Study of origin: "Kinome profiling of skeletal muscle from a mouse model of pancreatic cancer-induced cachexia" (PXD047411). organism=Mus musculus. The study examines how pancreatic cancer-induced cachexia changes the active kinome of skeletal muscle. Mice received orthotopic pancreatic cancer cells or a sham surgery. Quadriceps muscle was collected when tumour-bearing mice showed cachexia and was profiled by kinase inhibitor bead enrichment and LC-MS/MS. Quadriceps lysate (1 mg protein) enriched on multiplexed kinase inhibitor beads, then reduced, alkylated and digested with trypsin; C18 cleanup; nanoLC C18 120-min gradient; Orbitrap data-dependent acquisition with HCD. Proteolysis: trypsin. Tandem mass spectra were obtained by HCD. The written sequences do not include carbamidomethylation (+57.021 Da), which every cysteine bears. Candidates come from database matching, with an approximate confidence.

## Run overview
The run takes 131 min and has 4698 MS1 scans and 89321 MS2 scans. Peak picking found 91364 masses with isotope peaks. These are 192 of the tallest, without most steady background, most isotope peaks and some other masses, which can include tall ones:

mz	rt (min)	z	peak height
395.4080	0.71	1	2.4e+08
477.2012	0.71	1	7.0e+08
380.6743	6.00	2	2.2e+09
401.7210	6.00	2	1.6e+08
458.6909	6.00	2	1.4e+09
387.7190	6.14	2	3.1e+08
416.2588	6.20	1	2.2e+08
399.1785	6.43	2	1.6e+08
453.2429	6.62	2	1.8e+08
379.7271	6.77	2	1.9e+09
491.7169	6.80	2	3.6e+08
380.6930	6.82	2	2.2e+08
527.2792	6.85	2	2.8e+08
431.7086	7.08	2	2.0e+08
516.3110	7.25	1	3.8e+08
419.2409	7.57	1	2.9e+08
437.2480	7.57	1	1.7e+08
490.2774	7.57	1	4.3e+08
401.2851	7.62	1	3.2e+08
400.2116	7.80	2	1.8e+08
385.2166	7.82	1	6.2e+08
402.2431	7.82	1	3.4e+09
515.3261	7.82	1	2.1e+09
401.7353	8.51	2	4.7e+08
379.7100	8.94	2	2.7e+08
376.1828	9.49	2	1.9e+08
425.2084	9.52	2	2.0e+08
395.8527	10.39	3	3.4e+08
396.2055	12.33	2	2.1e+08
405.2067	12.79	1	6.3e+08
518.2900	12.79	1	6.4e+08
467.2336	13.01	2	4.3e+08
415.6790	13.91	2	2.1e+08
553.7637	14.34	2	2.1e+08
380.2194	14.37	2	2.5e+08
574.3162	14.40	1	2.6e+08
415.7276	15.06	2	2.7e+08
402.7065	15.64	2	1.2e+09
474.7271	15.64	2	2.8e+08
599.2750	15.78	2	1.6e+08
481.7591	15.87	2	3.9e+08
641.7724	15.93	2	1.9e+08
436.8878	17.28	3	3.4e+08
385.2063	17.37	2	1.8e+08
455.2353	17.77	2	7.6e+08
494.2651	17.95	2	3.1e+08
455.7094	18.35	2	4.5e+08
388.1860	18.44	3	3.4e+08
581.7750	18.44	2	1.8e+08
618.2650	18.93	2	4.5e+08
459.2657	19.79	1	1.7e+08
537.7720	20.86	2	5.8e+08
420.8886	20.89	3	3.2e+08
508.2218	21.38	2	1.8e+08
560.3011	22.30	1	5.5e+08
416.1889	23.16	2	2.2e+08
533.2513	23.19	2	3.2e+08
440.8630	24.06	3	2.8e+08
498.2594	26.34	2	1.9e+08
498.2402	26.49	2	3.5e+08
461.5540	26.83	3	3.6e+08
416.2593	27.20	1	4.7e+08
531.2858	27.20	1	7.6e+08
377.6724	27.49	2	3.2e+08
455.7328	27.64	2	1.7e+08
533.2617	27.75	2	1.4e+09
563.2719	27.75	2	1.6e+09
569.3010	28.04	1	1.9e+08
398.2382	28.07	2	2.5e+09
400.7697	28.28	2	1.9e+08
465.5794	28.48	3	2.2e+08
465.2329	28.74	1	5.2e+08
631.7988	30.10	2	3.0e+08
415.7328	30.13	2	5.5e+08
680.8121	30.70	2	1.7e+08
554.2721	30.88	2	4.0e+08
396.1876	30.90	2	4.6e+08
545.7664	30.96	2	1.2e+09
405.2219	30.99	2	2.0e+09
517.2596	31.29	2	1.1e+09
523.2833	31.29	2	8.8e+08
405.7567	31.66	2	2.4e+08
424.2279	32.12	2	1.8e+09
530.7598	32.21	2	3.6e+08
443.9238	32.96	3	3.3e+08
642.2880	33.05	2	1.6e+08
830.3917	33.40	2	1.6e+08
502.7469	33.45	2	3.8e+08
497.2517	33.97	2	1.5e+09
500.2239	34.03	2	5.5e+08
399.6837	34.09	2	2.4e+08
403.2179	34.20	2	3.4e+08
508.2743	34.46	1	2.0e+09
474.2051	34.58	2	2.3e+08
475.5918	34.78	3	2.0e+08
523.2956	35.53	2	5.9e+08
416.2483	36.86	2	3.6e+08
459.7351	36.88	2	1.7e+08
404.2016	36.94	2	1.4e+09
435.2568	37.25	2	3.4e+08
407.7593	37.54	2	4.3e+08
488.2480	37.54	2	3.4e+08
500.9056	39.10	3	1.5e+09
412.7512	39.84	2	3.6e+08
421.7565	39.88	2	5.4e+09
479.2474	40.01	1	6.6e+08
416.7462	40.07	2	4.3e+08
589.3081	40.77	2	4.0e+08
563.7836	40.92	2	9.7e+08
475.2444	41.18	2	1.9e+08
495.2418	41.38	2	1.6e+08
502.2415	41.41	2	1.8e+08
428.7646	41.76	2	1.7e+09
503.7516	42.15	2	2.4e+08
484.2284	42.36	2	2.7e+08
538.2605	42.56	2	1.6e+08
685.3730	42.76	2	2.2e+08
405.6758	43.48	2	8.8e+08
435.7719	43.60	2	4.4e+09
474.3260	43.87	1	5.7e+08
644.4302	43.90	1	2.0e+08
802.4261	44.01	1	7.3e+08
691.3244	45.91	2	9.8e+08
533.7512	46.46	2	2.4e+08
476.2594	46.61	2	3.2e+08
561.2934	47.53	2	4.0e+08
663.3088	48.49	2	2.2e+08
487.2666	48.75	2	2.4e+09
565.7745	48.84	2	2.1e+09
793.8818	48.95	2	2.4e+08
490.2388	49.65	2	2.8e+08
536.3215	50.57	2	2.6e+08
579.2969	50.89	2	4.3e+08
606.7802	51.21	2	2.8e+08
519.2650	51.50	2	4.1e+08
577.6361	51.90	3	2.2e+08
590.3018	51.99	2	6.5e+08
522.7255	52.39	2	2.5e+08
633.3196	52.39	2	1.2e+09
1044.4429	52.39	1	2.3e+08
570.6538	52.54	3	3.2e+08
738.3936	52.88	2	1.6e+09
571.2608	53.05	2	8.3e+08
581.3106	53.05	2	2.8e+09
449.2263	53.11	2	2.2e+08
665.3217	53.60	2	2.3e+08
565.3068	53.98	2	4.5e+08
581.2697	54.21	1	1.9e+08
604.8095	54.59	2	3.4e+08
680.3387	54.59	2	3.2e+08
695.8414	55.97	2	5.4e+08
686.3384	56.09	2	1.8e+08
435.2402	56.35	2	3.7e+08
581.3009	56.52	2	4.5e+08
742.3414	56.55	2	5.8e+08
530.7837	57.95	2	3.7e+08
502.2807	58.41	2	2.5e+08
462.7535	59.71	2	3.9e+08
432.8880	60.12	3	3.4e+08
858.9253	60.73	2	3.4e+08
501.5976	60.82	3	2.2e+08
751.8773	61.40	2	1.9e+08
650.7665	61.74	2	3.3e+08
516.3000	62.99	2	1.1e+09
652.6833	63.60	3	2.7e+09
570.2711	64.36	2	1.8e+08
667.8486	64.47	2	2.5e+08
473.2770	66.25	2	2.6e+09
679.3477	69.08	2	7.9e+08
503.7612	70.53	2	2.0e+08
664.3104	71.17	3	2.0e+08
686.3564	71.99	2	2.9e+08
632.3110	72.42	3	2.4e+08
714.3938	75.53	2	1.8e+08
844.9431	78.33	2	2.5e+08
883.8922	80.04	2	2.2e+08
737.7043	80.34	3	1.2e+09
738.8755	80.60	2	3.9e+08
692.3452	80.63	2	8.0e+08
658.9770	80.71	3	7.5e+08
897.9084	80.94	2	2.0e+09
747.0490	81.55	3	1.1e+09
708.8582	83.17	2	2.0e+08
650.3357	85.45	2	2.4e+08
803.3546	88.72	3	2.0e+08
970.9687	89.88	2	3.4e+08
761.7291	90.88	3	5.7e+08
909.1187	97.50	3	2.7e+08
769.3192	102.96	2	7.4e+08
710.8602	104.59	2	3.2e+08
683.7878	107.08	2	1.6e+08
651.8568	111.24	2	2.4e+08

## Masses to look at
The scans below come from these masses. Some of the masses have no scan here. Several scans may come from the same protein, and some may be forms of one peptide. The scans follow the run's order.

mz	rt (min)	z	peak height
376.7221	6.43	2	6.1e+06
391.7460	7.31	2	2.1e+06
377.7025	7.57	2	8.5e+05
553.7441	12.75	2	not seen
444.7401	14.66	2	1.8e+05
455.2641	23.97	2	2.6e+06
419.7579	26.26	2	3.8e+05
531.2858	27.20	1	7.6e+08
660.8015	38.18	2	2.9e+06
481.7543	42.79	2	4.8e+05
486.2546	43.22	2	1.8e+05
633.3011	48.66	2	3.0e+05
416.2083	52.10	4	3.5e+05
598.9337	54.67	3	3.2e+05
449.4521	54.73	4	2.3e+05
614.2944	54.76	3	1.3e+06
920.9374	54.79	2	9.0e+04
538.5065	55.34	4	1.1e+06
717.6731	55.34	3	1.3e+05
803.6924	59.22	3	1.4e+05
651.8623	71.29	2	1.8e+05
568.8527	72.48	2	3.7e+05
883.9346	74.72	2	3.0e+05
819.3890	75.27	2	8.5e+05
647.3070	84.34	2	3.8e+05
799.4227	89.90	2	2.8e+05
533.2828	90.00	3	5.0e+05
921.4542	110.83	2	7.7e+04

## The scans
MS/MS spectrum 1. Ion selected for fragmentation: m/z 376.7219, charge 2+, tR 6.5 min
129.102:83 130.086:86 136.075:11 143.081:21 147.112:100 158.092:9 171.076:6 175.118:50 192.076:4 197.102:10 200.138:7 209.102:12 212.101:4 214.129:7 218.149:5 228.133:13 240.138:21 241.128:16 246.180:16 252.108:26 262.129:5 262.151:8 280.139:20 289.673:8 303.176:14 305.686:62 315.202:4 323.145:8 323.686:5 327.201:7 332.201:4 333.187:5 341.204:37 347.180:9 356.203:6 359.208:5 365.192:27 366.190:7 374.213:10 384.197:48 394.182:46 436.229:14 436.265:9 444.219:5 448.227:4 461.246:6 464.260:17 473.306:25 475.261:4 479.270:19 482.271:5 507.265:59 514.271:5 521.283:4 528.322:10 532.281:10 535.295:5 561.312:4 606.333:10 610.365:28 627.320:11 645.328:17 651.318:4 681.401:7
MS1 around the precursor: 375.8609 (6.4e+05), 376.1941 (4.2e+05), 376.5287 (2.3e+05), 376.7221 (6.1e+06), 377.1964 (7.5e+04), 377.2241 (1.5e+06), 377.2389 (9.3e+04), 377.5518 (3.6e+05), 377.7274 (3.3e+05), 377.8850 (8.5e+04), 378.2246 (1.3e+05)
Plausible peptides:
1) AAHNLVK [99%]
Fragment matches:
ion	m/z
y(1)-H2O	129.102
y(1)-NH3	130.086
b(2)	143.081
y(1)	147.112
internal NL-CO	200.138
internal AH	209.102
internal NL	228.133
y(2)	246.180
internal HN	252.108
b(3)-H2O	262.129
b(3)	280.139
y(5) 2+	305.686
internal AHN	323.145
internal NLV	327.201
y(6) 2+	341.204
internal HNL	365.192
a(4)	366.190
b(4)	394.182
internal AHNL	436.229
internal HNLV	464.260
y(4)	473.306
a(5)	479.270
b(5)	507.265
b(6)	606.333
y(5)	610.365
y(6)	681.401

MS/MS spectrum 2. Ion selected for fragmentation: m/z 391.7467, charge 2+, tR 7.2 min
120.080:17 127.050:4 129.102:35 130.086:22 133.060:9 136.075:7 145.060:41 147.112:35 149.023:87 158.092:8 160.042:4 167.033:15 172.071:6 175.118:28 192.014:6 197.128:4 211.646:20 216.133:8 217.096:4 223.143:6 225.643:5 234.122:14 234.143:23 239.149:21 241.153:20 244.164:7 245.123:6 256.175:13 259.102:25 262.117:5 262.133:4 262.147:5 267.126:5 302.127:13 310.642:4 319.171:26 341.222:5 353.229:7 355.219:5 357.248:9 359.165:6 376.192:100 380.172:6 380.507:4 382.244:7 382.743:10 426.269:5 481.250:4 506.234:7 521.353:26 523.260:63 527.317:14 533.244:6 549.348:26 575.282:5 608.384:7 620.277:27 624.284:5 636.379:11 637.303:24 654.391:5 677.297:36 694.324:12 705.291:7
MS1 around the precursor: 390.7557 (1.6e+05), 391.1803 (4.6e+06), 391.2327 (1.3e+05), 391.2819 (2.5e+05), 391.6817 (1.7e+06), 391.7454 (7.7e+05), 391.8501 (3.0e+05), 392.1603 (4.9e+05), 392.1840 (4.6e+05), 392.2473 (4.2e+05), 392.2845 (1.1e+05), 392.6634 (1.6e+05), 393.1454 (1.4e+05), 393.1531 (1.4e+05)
Plausible peptides:
1) VRPPVSK [95%]
Fragment matches:
ion	m/z
y(1)-H2O	129.102
y(1)-NH3	130.086
y(1)	147.112
y(2)-H2O	216.133
b(4) 2+	225.643
y(2)	234.143
b(2)-NH3	239.149
b(2)	256.175
b(3)	353.229
precursor-H2O 2+	382.743
a(5)	521.353
y(5)	527.317
b(5)	549.348
a(6)	608.384
b(6)	636.379

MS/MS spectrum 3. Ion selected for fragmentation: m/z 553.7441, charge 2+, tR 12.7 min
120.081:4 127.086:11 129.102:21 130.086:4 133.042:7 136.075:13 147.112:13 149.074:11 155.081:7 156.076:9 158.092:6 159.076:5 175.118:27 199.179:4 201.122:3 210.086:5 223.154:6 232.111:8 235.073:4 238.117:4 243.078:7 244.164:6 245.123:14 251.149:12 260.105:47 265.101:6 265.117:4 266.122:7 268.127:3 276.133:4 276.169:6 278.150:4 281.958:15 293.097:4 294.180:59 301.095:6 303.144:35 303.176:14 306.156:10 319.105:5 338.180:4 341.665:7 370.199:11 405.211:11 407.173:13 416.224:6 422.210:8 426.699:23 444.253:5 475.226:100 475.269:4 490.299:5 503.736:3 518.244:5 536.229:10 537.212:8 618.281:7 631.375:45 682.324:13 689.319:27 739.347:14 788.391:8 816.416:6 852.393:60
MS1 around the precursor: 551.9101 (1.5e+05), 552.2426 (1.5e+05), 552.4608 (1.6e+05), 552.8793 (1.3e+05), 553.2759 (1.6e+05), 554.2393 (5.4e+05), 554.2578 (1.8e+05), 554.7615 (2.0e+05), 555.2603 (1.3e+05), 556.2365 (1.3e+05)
Plausible peptides:
1) GTCVAAEDQR [85%]
Fragment matches:
ion	m/z
imm C(cam)	133.042
y(1)-NH3	158.092
b(2)	159.076
y(1)	175.118
b(3)-H2O	301.095
y(2)	303.176
b(3)	319.105
y(5)	618.281
y(6)	689.319
y(7)	788.391

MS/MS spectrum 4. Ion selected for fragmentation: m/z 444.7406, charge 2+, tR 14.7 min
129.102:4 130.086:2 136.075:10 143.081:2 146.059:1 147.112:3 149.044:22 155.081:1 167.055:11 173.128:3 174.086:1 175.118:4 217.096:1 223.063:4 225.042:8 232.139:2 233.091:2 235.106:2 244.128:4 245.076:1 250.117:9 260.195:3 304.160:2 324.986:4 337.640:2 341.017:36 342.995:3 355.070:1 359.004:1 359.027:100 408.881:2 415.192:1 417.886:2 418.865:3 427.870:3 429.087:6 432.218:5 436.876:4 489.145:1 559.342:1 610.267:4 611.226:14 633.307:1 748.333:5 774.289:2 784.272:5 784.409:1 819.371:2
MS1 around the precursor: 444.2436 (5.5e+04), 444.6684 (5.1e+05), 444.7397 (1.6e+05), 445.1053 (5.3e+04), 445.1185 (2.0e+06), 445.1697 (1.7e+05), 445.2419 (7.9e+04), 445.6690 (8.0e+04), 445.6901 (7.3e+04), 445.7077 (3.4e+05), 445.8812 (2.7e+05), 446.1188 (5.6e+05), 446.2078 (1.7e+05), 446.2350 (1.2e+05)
Plausible peptides:
1) NSQEAVLK [90%]
Fragment matches:
ion	m/z
y(1)-H2O	129.102
y(1)-NH3	130.086
y(1)	147.112
a(2)	174.086
y(2)	260.195
y(5)	559.342

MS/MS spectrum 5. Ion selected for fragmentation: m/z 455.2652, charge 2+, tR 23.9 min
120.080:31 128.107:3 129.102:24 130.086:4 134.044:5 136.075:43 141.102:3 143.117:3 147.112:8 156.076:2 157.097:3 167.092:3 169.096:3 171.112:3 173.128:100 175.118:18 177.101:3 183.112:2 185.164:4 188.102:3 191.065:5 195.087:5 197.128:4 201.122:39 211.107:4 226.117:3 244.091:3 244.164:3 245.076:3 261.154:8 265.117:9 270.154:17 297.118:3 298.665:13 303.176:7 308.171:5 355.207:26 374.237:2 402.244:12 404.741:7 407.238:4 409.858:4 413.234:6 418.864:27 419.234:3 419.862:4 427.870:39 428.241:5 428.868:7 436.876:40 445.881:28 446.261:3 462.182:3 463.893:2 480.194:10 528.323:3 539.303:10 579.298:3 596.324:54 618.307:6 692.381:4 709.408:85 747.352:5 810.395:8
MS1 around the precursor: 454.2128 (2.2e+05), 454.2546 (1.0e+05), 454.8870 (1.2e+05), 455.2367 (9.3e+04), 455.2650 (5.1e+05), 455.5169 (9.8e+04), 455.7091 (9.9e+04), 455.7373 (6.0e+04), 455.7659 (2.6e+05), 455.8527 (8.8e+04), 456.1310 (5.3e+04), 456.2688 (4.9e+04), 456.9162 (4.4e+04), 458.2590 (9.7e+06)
Plausible peptides:
1) TVLGHVQR [99%]
Fragment matches:
ion	m/z
internal LG-CO	143.117
internal GH-CO	167.092
internal LG	171.112
a(2)	173.128
y(1)	175.118
b(2)-H2O	183.112
internal GH	195.087
b(2)	201.122
y(4) 2+	270.154
y(5) 2+	298.665
y(2)	303.176
internal LGH	308.171
y(6) 2+	355.207
y(3)	402.244
y(7) 2+	404.741
internal VLGH	407.238
precursor-H2O 2+	446.261
y(4)	539.303
y(5)-NH3	579.298
y(5)	596.324
y(6)-NH3	692.381
y(6)	709.408

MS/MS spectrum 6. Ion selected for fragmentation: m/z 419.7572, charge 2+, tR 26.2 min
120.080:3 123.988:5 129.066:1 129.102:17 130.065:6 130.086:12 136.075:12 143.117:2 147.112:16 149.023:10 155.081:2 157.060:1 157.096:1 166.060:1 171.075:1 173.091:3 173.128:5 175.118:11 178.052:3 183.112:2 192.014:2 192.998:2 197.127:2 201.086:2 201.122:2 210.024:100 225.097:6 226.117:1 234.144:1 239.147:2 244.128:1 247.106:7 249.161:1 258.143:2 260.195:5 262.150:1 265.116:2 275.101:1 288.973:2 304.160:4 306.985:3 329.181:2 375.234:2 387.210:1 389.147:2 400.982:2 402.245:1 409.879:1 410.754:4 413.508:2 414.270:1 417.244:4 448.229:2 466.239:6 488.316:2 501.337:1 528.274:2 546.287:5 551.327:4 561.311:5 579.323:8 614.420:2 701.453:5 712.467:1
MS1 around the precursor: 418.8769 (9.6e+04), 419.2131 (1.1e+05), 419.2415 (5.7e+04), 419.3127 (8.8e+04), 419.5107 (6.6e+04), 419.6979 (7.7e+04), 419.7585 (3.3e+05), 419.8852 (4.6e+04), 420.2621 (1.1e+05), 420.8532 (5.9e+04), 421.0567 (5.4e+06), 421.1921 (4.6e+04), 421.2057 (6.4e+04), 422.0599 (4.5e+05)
Plausible peptides:
1) HSIAGIIK [99%]
Fragment matches:
ion	m/z
y(1)-H2O	129.102
y(1)-NH3	130.086
y(1)	147.112
b(2)	225.097
y(2)	260.195
internal SIAG	329.181
precursor-H2O 2+	410.754
b(5)-H2O	448.229
b(5)	466.239
y(5)	501.337
a(6)	551.327
b(6)-H2O	561.311
b(6)	579.323
y(6)	614.420
y(7)	701.453

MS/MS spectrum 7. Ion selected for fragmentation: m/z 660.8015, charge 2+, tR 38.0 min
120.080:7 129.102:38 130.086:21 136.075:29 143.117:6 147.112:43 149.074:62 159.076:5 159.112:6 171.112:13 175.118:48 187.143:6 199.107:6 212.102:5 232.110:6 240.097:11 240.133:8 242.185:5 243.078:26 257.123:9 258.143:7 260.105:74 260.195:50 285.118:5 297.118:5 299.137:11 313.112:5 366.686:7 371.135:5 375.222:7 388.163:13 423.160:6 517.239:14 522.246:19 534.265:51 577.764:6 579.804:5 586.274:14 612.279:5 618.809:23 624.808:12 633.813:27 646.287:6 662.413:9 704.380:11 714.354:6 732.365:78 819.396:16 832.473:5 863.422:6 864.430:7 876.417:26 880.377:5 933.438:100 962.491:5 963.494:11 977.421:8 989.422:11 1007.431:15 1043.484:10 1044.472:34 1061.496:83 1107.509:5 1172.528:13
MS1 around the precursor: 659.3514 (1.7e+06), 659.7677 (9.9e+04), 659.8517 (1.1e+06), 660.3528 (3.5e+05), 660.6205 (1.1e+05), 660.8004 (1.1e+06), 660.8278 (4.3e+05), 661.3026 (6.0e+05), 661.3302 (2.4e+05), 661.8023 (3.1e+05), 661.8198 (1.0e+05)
Plausible peptides:
1) MQQGGSPTPFDR [99%]
Fragment matches:
ion	m/z
imm F	120.080
internal PT-CO	171.112
y(1)	175.118
internal PT	199.107
a(2)	232.110
b(2)-NH3	243.078
internal QQ	257.123
b(2)	260.105
y(6) 2+	366.686
b(3)-NH3	371.135
b(3)	388.163
y(4)-NH3	517.239
y(10)-H2O 2+	522.246
y(4)	534.265
y(11)-H2O 2+	586.274
y(6)-H2O	714.354
y(6)	732.365
y(7)	819.396
y(8)	876.417
y(9)	933.438
y(10)-H2O	1043.484
y(10)-NH3	1044.472
y(10)	1061.496
y(11)-NH3	1172.528

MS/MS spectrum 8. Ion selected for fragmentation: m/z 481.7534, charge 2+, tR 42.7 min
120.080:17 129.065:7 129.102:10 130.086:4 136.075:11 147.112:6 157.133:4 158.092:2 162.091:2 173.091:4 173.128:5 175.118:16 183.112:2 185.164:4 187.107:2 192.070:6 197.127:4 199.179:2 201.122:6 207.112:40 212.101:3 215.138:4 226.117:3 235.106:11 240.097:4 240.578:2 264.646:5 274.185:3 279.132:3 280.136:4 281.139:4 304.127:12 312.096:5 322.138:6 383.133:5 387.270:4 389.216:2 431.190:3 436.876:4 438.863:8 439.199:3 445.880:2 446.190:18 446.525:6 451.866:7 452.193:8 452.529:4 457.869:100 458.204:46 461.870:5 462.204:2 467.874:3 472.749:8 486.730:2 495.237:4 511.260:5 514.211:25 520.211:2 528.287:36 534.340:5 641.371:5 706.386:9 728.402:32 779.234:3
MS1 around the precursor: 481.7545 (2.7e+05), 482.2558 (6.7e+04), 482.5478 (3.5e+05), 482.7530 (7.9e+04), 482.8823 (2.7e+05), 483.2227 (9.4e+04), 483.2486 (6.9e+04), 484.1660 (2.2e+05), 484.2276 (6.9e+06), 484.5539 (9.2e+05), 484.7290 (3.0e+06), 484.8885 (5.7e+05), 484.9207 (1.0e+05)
Plausible peptides:
1) QQGDFLVR [90%]
Fragment matches:
ion	m/z
imm F	120.080
y(1)-NH3	158.092
y(1)	175.118
b(2)-NH3	240.097
y(2)	274.185
y(3)	387.270
precursor-H2O 2+	472.749
y(4)	534.340
y(6)	706.386

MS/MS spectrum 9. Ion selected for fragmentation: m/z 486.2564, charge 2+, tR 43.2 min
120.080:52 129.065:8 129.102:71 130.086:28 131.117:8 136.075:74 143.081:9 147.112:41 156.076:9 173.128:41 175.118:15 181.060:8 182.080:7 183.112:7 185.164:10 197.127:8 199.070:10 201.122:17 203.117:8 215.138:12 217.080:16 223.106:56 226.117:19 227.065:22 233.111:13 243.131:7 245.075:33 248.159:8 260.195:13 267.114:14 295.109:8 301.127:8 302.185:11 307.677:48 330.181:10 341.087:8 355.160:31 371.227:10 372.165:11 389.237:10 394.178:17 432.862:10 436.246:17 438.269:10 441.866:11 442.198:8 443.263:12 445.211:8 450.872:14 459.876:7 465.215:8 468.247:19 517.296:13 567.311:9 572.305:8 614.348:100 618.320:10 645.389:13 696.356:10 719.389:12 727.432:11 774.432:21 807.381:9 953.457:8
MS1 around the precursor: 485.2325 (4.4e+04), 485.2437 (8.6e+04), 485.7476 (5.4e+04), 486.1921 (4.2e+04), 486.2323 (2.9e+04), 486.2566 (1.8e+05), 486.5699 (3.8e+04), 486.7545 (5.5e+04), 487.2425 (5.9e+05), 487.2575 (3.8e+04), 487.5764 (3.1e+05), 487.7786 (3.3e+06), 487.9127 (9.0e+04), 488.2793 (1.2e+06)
Plausible peptides:
1) EDLPQELK [99%]
Fragment matches:
ion	m/z
y(1)-H2O	129.102
y(1)-NH3	130.086
y(1)	147.112
a(2)	217.080
b(2)-H2O	227.065
b(2)	245.075
y(2)	260.195
y(5) 2+	307.677
internal PQE	355.160
y(3)-H2O	371.227
y(3)	389.237
internal LPQE	468.247
y(4)	517.296
y(5)	614.348
y(6)	727.432
b(7)-H2O	807.381

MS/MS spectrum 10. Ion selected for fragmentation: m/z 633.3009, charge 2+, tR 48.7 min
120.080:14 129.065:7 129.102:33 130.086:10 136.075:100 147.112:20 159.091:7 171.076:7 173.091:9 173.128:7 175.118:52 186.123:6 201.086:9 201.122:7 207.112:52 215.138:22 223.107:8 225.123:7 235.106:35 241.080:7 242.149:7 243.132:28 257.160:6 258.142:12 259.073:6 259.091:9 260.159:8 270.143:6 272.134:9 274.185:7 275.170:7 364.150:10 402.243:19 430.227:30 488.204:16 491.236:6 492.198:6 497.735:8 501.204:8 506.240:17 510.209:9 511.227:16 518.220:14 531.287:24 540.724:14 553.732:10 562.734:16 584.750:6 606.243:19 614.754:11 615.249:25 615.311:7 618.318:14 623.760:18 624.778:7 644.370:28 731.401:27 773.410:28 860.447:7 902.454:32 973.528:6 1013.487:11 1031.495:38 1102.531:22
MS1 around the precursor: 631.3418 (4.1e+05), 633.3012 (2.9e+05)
Plausible peptides:
1) YAEEELEQVR [99%]
Fragment matches:
ion	m/z
imm Y	136.075
internal AE-CO	173.091
y(1)	175.118
internal AE	201.086
a(2)	207.112
internal EL-CO	215.138
internal EL-H2O	225.123
b(2)	235.106
internal EE-H2O	241.080
internal EL	243.132
y(2)-NH3	257.160
internal EE	259.091
y(2)	274.185
b(3)	364.150
y(3)	402.243
y(4)	531.287
y(5)	644.370
y(6)	773.410
y(7)	902.454
y(8)-H2O	1013.487
y(8)	1031.495
y(9)	1102.531

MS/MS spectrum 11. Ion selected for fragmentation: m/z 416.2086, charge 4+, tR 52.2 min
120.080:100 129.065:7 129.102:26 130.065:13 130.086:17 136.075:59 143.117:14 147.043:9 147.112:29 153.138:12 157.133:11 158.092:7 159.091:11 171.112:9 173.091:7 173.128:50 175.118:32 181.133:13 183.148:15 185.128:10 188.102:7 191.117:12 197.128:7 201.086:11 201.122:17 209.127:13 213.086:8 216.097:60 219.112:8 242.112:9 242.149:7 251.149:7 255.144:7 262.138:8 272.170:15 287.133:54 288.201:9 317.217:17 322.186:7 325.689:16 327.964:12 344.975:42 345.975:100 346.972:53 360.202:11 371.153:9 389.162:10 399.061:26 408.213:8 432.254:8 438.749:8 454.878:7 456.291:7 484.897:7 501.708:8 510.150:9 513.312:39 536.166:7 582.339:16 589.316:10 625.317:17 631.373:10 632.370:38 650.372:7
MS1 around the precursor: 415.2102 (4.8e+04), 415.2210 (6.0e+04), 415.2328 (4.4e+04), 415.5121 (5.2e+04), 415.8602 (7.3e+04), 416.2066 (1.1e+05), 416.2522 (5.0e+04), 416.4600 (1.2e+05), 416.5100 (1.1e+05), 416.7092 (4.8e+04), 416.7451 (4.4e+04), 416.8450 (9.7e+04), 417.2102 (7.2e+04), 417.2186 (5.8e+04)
Plausible peptides:
1) PLAEHDWYHGAIPR [85%]
Fragment matches:
ion	m/z
imm Y	136.075
y(1)-NH3	158.092
imm W	159.091
y(1)	175.118
a(2)	183.148
y(2)-NH3	255.144
y(2)	272.170
y(6) 2+	325.689
y(4)	456.291
y(5)	513.312
y(6)	650.372

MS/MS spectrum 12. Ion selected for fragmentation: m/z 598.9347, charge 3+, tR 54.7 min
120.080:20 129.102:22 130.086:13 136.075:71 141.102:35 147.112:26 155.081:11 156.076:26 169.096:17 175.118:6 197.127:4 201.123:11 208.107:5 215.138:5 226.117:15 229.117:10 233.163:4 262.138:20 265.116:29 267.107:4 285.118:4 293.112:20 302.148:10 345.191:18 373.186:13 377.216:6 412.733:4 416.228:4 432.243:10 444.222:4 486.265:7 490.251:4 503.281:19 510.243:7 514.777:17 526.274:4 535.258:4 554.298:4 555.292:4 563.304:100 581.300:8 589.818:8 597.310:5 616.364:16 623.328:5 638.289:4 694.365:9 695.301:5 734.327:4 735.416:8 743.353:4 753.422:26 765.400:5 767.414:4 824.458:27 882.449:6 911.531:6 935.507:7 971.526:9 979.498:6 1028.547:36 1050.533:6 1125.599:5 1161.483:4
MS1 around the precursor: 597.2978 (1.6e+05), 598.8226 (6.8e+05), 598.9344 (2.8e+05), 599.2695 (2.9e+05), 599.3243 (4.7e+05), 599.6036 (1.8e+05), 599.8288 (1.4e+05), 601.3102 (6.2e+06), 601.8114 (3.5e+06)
Plausible peptides:
1) YEIDLDTSDHAHLEH [90%]
Fragment matches:
ion	m/z
imm Y	136.075
y(1)	156.076
a(2)	265.116
y(2)-H2O	267.107
y(2)	285.118
b(2)	293.112
y(4)	535.258
y(12) 2+	695.301
y(6)	743.353
y(10)	1161.483

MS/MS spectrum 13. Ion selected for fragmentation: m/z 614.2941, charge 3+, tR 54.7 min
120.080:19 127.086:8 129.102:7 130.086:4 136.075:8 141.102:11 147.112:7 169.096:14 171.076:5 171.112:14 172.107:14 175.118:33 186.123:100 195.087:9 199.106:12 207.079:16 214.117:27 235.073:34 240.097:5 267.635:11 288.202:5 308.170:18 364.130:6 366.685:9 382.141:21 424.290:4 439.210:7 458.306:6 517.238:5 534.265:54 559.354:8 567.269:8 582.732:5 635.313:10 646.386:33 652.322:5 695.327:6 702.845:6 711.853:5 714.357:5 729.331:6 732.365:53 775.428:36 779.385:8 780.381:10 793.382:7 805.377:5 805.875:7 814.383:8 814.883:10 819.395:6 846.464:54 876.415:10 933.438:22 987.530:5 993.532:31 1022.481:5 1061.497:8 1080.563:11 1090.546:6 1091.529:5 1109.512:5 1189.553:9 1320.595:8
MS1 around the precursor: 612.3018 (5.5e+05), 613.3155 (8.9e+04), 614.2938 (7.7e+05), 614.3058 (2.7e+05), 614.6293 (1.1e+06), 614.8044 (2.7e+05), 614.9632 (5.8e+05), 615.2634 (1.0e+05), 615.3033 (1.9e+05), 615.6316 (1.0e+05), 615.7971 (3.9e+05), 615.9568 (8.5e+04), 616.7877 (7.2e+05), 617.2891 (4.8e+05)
Relative to scan 7, this peptide measures about 520.27 Da heavier. Recurring here: that scan's y(1), y(4), y(6), y(6) 2+, y(7), y(8), y(9) and y(10). Moved by the same mass: scan 7's b(2) to 780.381 (b(7) here).
Plausible peptides:
1) NVLGHMQQGGSPTPFDR [99%]
Fragment matches:
ion	m/z
imm F	120.080
internal LG	171.112
y(1)	175.118
a(2)	186.123
internal GH	195.087
internal PT	199.106
b(2)	214.117
y(4) 2+	267.635
internal LGH	308.170
y(6) 2+	366.685
internal LGHM	439.210
y(4)-NH3	517.238
y(4)	534.265
y(5)	635.313
b(6)	652.322
y(6)-H2O	714.357
y(13) 2+	729.331
y(6)	732.365
b(7)	780.381
y(15)-H2O 2+	805.377
y(15)-NH3 2+	805.875
y(15) 2+	814.383
y(15) 2+ M+1	814.883
y(7)	819.395
y(8)	876.415
y(9)	933.438
b(10)	1022.481
y(10)	1061.497
b(11)	1109.512
y(11)	1189.553
y(12)	1320.595
Probably co-isolated: M(ox)SFAESTAVLR, charge 2, m/z 614.30; its peaks: b(2) 235.073, y(2) 288.202, b(3) 382.141, y(4) 458.306, y(5) 559.354, y(6) 646.386, y(7) 775.428, y(8) 846.464, y(9) 993.532, y(10) 1080.563

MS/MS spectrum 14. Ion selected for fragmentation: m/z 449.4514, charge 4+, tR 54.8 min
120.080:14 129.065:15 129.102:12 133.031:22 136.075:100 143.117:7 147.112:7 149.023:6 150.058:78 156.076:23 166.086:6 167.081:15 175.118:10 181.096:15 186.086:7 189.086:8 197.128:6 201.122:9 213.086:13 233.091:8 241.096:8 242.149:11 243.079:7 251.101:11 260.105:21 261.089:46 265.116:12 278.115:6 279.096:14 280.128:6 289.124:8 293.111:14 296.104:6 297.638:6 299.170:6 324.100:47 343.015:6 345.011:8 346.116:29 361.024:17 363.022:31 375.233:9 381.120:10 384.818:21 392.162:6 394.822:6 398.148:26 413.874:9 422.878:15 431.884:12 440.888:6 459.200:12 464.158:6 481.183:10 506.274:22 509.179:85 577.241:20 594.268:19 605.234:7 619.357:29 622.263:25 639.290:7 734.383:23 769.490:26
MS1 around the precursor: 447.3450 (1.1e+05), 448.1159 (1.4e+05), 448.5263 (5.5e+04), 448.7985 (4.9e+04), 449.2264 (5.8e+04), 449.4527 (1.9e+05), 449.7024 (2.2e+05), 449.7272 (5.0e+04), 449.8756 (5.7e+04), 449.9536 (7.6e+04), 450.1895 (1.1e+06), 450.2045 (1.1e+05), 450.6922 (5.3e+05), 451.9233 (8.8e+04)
Plausible peptides: unknown

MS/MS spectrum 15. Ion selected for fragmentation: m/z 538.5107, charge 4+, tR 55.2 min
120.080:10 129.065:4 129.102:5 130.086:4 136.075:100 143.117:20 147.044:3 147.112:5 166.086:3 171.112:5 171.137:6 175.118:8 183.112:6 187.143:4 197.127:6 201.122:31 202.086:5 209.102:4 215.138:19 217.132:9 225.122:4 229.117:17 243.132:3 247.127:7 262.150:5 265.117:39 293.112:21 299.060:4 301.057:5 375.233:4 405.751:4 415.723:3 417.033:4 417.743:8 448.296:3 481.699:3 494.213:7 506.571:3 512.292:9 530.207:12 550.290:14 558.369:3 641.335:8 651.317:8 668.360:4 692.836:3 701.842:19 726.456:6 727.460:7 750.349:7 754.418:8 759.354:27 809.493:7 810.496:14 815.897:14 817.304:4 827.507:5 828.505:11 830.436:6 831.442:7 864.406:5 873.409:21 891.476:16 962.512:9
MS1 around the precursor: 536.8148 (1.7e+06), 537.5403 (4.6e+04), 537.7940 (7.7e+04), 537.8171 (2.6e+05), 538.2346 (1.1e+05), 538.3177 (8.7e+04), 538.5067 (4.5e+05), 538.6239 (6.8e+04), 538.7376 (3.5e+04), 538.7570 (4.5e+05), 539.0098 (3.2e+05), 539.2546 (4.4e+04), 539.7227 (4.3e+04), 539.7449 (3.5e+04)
Relative to scan 12, this peptide measures about 356.23 Da heavier. The peaks in common include scan 12's b(2). Shifted by that mass, divided by the ion's charge: that scan's y(2) to 641.335 (y(5) here), y(4) to 891.476 (y(7) here), y(12) 2+ to 873.409 (y(15) 2+ here).
Plausible peptides:
1) YEIDLDTSDHAHLEHISR [90%]
Fragment matches:
ion	m/z
imm Y	136.075
y(1)	175.118
internal IS-H2O	183.112
internal IS	201.122
internal HA	209.102
internal EI-CO	215.138
internal EI-H2O	225.122
internal ID	229.117
internal EI	243.132
y(2)	262.150
a(2)	265.117
b(2)	293.112
y(3)	375.233
y(13) 3+	506.571
y(4)	512.292
y(9) 2+	550.290
y(5)	641.335
y(11) 2+	651.317
y(12)-H2O 2+	692.836
y(12) 2+	701.842
y(13)-H2O 2+	750.349
y(6)	754.418
y(13) 2+	759.354
y(14) 2+	815.897
y(15)-H2O 2+	864.406
y(15) 2+	873.409
y(7)	891.476
y(8)	962.512

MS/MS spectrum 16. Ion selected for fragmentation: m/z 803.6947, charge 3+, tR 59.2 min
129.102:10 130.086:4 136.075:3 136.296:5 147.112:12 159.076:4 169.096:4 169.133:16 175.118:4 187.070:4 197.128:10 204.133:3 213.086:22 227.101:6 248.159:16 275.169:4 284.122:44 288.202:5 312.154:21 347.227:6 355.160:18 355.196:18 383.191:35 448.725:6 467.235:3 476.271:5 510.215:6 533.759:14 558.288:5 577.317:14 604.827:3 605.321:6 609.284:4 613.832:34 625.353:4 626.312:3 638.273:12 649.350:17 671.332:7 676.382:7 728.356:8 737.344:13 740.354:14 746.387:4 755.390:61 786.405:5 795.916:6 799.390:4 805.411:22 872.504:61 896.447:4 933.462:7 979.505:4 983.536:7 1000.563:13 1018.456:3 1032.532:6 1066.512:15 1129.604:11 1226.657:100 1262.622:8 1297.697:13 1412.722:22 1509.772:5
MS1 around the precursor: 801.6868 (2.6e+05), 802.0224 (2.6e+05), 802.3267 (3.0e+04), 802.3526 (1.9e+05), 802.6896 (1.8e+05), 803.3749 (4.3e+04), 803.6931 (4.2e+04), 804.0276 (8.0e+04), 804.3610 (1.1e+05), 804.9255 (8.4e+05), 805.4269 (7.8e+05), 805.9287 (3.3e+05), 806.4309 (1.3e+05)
Plausible peptides: no confident match

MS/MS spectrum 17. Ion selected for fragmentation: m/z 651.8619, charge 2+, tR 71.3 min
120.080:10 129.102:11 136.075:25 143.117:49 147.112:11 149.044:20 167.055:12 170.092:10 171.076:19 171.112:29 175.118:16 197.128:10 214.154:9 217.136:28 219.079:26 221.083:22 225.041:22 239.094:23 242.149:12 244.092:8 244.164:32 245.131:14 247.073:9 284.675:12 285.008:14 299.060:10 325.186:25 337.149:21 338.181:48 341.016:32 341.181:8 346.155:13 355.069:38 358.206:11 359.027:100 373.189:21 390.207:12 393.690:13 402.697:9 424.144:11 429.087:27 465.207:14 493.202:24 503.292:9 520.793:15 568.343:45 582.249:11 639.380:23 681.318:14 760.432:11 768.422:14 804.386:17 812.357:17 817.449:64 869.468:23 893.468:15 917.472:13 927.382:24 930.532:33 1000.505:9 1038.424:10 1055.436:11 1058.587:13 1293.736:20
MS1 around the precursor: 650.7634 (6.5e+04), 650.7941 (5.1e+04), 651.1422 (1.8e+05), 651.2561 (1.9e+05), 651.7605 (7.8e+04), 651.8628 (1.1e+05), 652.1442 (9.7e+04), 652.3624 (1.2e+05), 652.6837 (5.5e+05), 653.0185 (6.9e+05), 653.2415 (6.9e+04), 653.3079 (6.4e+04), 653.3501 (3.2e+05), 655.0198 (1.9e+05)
Plausible peptides:
1) MLQLGGTVIGSAR [99%]
Fragment matches:
ion	m/z
y(1)	175.118
a(2)	217.136
b(2)	245.131
b(3)	373.189
y(4)	390.207
y(5)	503.292
y(11)-H2O 2+	520.793
y(8)	760.432
y(9)	817.449
y(10)	930.532
y(11)	1058.587

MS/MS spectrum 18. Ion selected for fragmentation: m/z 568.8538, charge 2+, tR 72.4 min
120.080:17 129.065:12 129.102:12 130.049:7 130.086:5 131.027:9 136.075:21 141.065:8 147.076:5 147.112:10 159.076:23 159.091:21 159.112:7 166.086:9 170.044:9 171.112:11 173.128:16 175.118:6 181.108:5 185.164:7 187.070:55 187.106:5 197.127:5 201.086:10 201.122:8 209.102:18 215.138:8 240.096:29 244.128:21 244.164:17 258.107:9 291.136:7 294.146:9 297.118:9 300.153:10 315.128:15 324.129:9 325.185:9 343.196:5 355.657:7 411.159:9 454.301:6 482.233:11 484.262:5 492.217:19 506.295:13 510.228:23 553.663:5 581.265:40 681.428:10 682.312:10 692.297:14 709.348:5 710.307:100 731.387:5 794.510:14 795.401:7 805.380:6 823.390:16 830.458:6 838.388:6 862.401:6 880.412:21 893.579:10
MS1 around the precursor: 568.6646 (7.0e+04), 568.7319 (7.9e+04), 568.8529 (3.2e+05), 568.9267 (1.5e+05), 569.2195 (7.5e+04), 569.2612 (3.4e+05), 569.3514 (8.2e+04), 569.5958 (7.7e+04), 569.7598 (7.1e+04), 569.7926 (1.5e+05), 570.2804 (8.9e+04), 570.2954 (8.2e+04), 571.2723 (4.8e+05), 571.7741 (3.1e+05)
Plausible peptides:
1) SGVVLLNPIPK [90%]
Fragment matches:
ion	m/z
y(1)-H2O	129.102
y(1)-NH3	130.086
y(1)	147.112
b(3)	244.128
y(2)	244.164
b(4)-H2O	325.185
b(4)	343.196
y(4)	454.301
y(6)	681.428
y(7)	794.510
y(8)	893.579

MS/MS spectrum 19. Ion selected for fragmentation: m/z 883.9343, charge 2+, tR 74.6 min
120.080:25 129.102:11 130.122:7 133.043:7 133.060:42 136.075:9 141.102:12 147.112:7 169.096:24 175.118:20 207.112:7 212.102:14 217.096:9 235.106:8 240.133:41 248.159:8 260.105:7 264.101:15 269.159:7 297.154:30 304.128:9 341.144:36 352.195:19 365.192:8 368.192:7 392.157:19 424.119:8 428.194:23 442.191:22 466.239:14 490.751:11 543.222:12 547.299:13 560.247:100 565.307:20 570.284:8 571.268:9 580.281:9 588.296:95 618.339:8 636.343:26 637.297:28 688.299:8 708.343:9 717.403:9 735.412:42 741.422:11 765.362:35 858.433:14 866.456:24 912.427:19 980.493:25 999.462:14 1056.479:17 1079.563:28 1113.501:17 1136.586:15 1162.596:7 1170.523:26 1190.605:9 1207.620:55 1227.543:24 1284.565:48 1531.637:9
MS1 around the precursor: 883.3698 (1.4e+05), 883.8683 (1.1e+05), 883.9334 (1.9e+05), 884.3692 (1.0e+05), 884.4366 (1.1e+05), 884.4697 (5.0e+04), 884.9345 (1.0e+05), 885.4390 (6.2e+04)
Plausible peptides:
1) GGLHTVAVMNVGAPAAGMN [99%]
Fragment matches:
ion	m/z
y(1)	133.060
internal APA	240.133
internal AGM	260.105
y(2)	264.101
internal GAPA	297.154
internal LHT	352.195
b(4)	365.192
y(4)	392.157
internal PAAGM	428.194
b(5)	466.239
b(10) 2+	490.751
y(6)-NH3	543.222
b(6)-H2O	547.299
y(6)	560.247
b(6)	565.307
b(7)-H2O	618.339
b(7)	636.343
y(8)	688.299
b(8)-H2O	717.403
b(8)	735.412
b(9)	866.456
b(10)	980.493
b(11)	1079.563
b(12)	1136.586
b(13)	1207.620

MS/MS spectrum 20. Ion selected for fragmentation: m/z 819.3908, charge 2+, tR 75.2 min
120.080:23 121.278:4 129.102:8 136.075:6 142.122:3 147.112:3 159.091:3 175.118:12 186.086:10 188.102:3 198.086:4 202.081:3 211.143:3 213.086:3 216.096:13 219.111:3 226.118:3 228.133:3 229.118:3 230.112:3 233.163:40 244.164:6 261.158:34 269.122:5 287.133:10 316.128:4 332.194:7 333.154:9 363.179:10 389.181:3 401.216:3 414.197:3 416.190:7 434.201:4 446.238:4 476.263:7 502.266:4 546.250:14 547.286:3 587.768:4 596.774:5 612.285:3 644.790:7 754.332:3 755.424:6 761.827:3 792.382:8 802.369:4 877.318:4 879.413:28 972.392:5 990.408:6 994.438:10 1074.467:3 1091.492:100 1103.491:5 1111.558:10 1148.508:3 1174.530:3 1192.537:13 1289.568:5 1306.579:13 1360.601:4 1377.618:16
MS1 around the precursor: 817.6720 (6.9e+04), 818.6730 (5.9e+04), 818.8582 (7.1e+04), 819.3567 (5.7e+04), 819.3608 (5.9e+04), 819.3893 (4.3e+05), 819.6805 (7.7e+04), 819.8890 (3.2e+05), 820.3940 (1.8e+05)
Plausible peptides:
1) IFANTPDSGCVLGMR [99%]
Fragment matches:
ion	m/z
imm F	120.080
y(1)	175.118
internal AN	186.086
internal NT-CO	188.102
internal NT-H2O	198.086
internal PD	213.086
internal NT	216.096
internal FA	219.111
a(2)	233.163
b(2)	261.158
internal ANT-H2O	269.122
internal ANT	287.133
b(3)	332.194
internal FAN	333.154
y(3)	363.179
internal VLGM	401.216
internal FANT	434.201
b(4)	446.238
y(4)	476.263
y(10) 2+	546.250
b(5)	547.286
y(11)-H2O 2+	587.768
y(11) 2+	596.774
y(12)-H2O 2+	644.790
y(14)-NH3 2+	754.332
y(7)	792.382
y(8)	879.413
y(9)	994.438
y(10)-NH3	1074.467
y(10)	1091.492
y(11)-H2O	1174.530
y(11)	1192.537
y(12)	1306.579
y(13)-NH3	1360.601
y(13)	1377.618

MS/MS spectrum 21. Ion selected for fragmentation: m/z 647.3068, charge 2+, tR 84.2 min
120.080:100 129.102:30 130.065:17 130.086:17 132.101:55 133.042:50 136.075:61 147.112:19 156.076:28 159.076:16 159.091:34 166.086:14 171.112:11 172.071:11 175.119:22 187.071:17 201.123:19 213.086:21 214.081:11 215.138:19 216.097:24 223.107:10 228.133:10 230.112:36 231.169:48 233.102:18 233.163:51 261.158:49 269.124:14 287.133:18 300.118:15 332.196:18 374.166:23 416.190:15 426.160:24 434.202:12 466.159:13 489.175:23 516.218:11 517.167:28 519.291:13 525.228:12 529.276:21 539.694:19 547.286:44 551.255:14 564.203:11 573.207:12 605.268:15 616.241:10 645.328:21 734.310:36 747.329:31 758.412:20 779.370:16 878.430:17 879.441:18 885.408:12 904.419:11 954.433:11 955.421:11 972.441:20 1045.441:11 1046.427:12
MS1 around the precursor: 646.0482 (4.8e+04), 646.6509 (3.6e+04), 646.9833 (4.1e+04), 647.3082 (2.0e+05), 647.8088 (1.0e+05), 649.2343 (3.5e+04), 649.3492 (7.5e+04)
Relative to scan 20, the neutral mass is about 344.17 Da lighter. Shared peaks include that scan's b(2), b(3) and b(5). Shifted by that mass: scan 20's y(10) to 747.329 (y(7) here).
Plausible peptides:
1) IFANTPDSGCVL [80%]
Fragment matches:
ion	m/z
imm F	120.080
y(1)	132.101
imm C(cam)	133.042
y(2)	231.169
a(2)	233.163
b(2)	261.158
internal ANT-H2O	269.124
internal ANT	287.133
internal PDS	300.118
b(3)	332.196
internal FANT	434.202
internal PDSGC	517.167
a(5)	519.291
b(5)-H2O	529.276
b(5)	547.286
internal PDSGCV	616.241
y(7)	747.329
b(9)-H2O	885.408
b(10)-H2O	1045.441
b(10)-NH3	1046.427

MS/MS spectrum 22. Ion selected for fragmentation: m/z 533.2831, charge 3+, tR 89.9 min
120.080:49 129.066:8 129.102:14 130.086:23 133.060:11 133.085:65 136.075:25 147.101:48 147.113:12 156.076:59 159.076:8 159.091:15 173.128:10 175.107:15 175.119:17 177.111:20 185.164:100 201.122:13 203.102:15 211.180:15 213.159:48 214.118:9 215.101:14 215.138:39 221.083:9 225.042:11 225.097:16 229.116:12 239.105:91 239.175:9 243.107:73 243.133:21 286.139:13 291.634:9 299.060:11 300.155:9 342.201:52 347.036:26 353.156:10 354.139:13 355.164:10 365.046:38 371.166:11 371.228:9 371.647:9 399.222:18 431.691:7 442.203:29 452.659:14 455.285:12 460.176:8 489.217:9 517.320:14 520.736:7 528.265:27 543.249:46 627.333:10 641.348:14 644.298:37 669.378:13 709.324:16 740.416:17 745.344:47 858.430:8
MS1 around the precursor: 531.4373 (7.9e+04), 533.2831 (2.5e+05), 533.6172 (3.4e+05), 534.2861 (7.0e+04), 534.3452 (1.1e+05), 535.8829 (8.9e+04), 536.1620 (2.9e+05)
Plausible peptides:
1) IVEIVDAITTTAQSH [99%]
Fragment matches:
ion	m/z
y(1)	156.076
internal TT-CO	175.107
a(2)	185.164
internal VE-CO	201.122
internal TT	203.102
b(2)	213.159
internal VD	215.101
internal IT	215.138
y(2)-H2O	225.097
internal VE	229.116
y(2)	243.107
internal EI	243.133
internal VDA	286.139
internal DAI	300.155
b(3)	342.201
y(3)-H2O	353.156
y(3)-NH3	354.139
y(3)	371.166
internal IVDA	399.222
y(4)	442.203
b(4)	455.285
y(5)	543.249
y(6)	644.298
b(6)	669.378
b(7)	740.416
y(7)	745.344
y(8)	858.430

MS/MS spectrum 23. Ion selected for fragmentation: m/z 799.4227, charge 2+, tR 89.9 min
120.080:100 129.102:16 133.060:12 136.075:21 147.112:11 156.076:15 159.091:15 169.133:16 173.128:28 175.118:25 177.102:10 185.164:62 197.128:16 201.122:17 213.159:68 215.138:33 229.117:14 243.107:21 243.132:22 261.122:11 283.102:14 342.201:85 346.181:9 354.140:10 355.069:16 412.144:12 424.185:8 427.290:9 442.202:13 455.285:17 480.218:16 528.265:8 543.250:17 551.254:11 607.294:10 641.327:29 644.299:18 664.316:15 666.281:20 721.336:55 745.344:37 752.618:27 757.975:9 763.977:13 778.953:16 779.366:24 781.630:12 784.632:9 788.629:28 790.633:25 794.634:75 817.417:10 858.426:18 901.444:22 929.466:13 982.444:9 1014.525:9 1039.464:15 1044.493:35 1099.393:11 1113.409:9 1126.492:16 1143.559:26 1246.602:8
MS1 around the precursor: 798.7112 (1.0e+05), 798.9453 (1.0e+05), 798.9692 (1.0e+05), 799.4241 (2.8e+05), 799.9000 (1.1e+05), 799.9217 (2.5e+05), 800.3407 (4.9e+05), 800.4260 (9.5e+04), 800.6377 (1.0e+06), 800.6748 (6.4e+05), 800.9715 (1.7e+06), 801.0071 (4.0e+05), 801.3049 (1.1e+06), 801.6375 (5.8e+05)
The same neutral mass as scan 22, at another charge and at about the same time. The peaks in common include scan 22's b(4), y(1), y(2), y(4), y(5), y(6), y(7) and y(8).
Plausible peptides:
1) IVEIVDAITTTAQSH [99%]
Fragment matches:
ion	m/z
y(1)	156.076
a(2)	185.164
b(2)	213.159
y(2)	243.107
b(3)	342.201
y(3)-NH3	354.140
a(4)	427.290
y(4)	442.202
b(4)	455.285
y(5)	543.250
y(6)	644.299
y(7)	745.344
y(8)	858.426
y(9)	929.466
y(10)	1044.493
y(11)	1143.559

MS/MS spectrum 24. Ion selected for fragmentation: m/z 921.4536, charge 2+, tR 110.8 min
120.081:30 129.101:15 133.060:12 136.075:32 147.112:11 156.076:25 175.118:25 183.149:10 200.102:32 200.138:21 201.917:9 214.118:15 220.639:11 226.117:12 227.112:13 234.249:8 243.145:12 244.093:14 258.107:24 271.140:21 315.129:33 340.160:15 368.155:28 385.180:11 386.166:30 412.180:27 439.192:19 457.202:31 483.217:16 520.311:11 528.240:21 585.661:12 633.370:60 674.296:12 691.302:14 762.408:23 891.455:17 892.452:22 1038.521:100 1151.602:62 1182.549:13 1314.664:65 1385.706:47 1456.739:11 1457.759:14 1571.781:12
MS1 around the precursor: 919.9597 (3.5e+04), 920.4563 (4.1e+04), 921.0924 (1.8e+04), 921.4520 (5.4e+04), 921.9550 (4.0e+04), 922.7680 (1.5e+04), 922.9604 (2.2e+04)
Plausible peptides:
1) AAGADAAYIFEEPFTIR [99%]
Fragment matches:
ion	m/z
imm F	120.081
imm Y	136.075
y(1)	175.118
b(3)	200.102
a(4)	243.145
internal GAD	244.093
internal ADA	258.107
b(4)	271.140
internal AGAD	315.129
b(5)-H2O	368.155
b(5)	386.166
b(6)-H2O	439.192
b(6)	457.202
b(7)	528.240
y(5)	633.370
b(8)	691.302
y(6)	762.408
y(7)	891.455
y(8)	1038.521
y(9)	1151.602
y(10)	1314.664
y(11)	1385.706
y(12)	1456.739
y(13)	1571.781

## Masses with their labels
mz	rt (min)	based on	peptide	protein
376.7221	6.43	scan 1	AAHNLVK	Pfkm
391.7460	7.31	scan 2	VRPPVSK	Pfkm
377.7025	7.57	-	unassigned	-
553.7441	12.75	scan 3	GTCVAAEDQR	Nid1
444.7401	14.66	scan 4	NSQEAVLK	Fer
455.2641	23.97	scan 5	TVLGHVQR	Pfkm (or a close relative)
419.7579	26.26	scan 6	HSIAGIIK	Fer
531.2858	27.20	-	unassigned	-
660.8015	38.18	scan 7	MQQGGSPTPFDR	Pfkm
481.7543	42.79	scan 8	QQGDFLVR	Fer
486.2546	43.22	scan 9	EDLPQELK	Fer
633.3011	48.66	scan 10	YAEEELEQVR	Stim1
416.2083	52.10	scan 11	PLAEHDWYHGAIPR	Fer
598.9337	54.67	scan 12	YEIDLDTSDHAHLEH	Pfkm
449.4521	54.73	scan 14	unassigned	-
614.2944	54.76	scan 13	NVLGHMQQGGSPTPFDR	Pfkm
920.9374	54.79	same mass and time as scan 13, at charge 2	NVLGHMQQGGSPTPFDR	Pfkm
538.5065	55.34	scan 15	YEIDLDTSDHAHLEHISR	Pfkm
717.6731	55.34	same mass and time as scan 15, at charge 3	YEIDLDTSDHAHLEHISR	Pfkm
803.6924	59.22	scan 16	unassigned	-
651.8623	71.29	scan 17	MLQLGGTVIGSAR	Pfkm
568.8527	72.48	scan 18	SGVVLLNPIPK	Fer
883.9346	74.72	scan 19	GGLHTVAVMNVGAPAAGMN	Pfkm
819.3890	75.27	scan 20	IFANTPDSGCVLGMR	Pfkm
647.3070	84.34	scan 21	IFANTPDSGCVL (uncertain)	Pfkm, if the peptide is right
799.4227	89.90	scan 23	IVEIVDAITTTAQSH	Pfkm
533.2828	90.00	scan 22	IVEIVDAITTTAQSH	Pfkm
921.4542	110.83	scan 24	AAGADAAYIFEEPFTIR	Pfkm

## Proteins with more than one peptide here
- Scans 1, 2, 5, 7, 12, 13, 15, 17, 19, 20, 22, 23 and 24: 12 peptides of ATP-dependent 6-phosphofructokinase, muscle type (Pfkm, P47857). These scans cover residues 76-88, 101-107, 185-199, 294-301, 391-416, 587-603, 657-673, 700-714 and 755-772 of its 780 residues. 1 of the peptides could also come from a close relative. Scan 21 may belong here too.
- Scans 4, 6, 8, 9, 11 and 18: 6 peptides of Tyrosine-protein kinase Fer (Fer, P70451). These scans cover residues 9-16, 426-433, 455-468, 477-484, 543-553 and 596-603 of its 823 residues.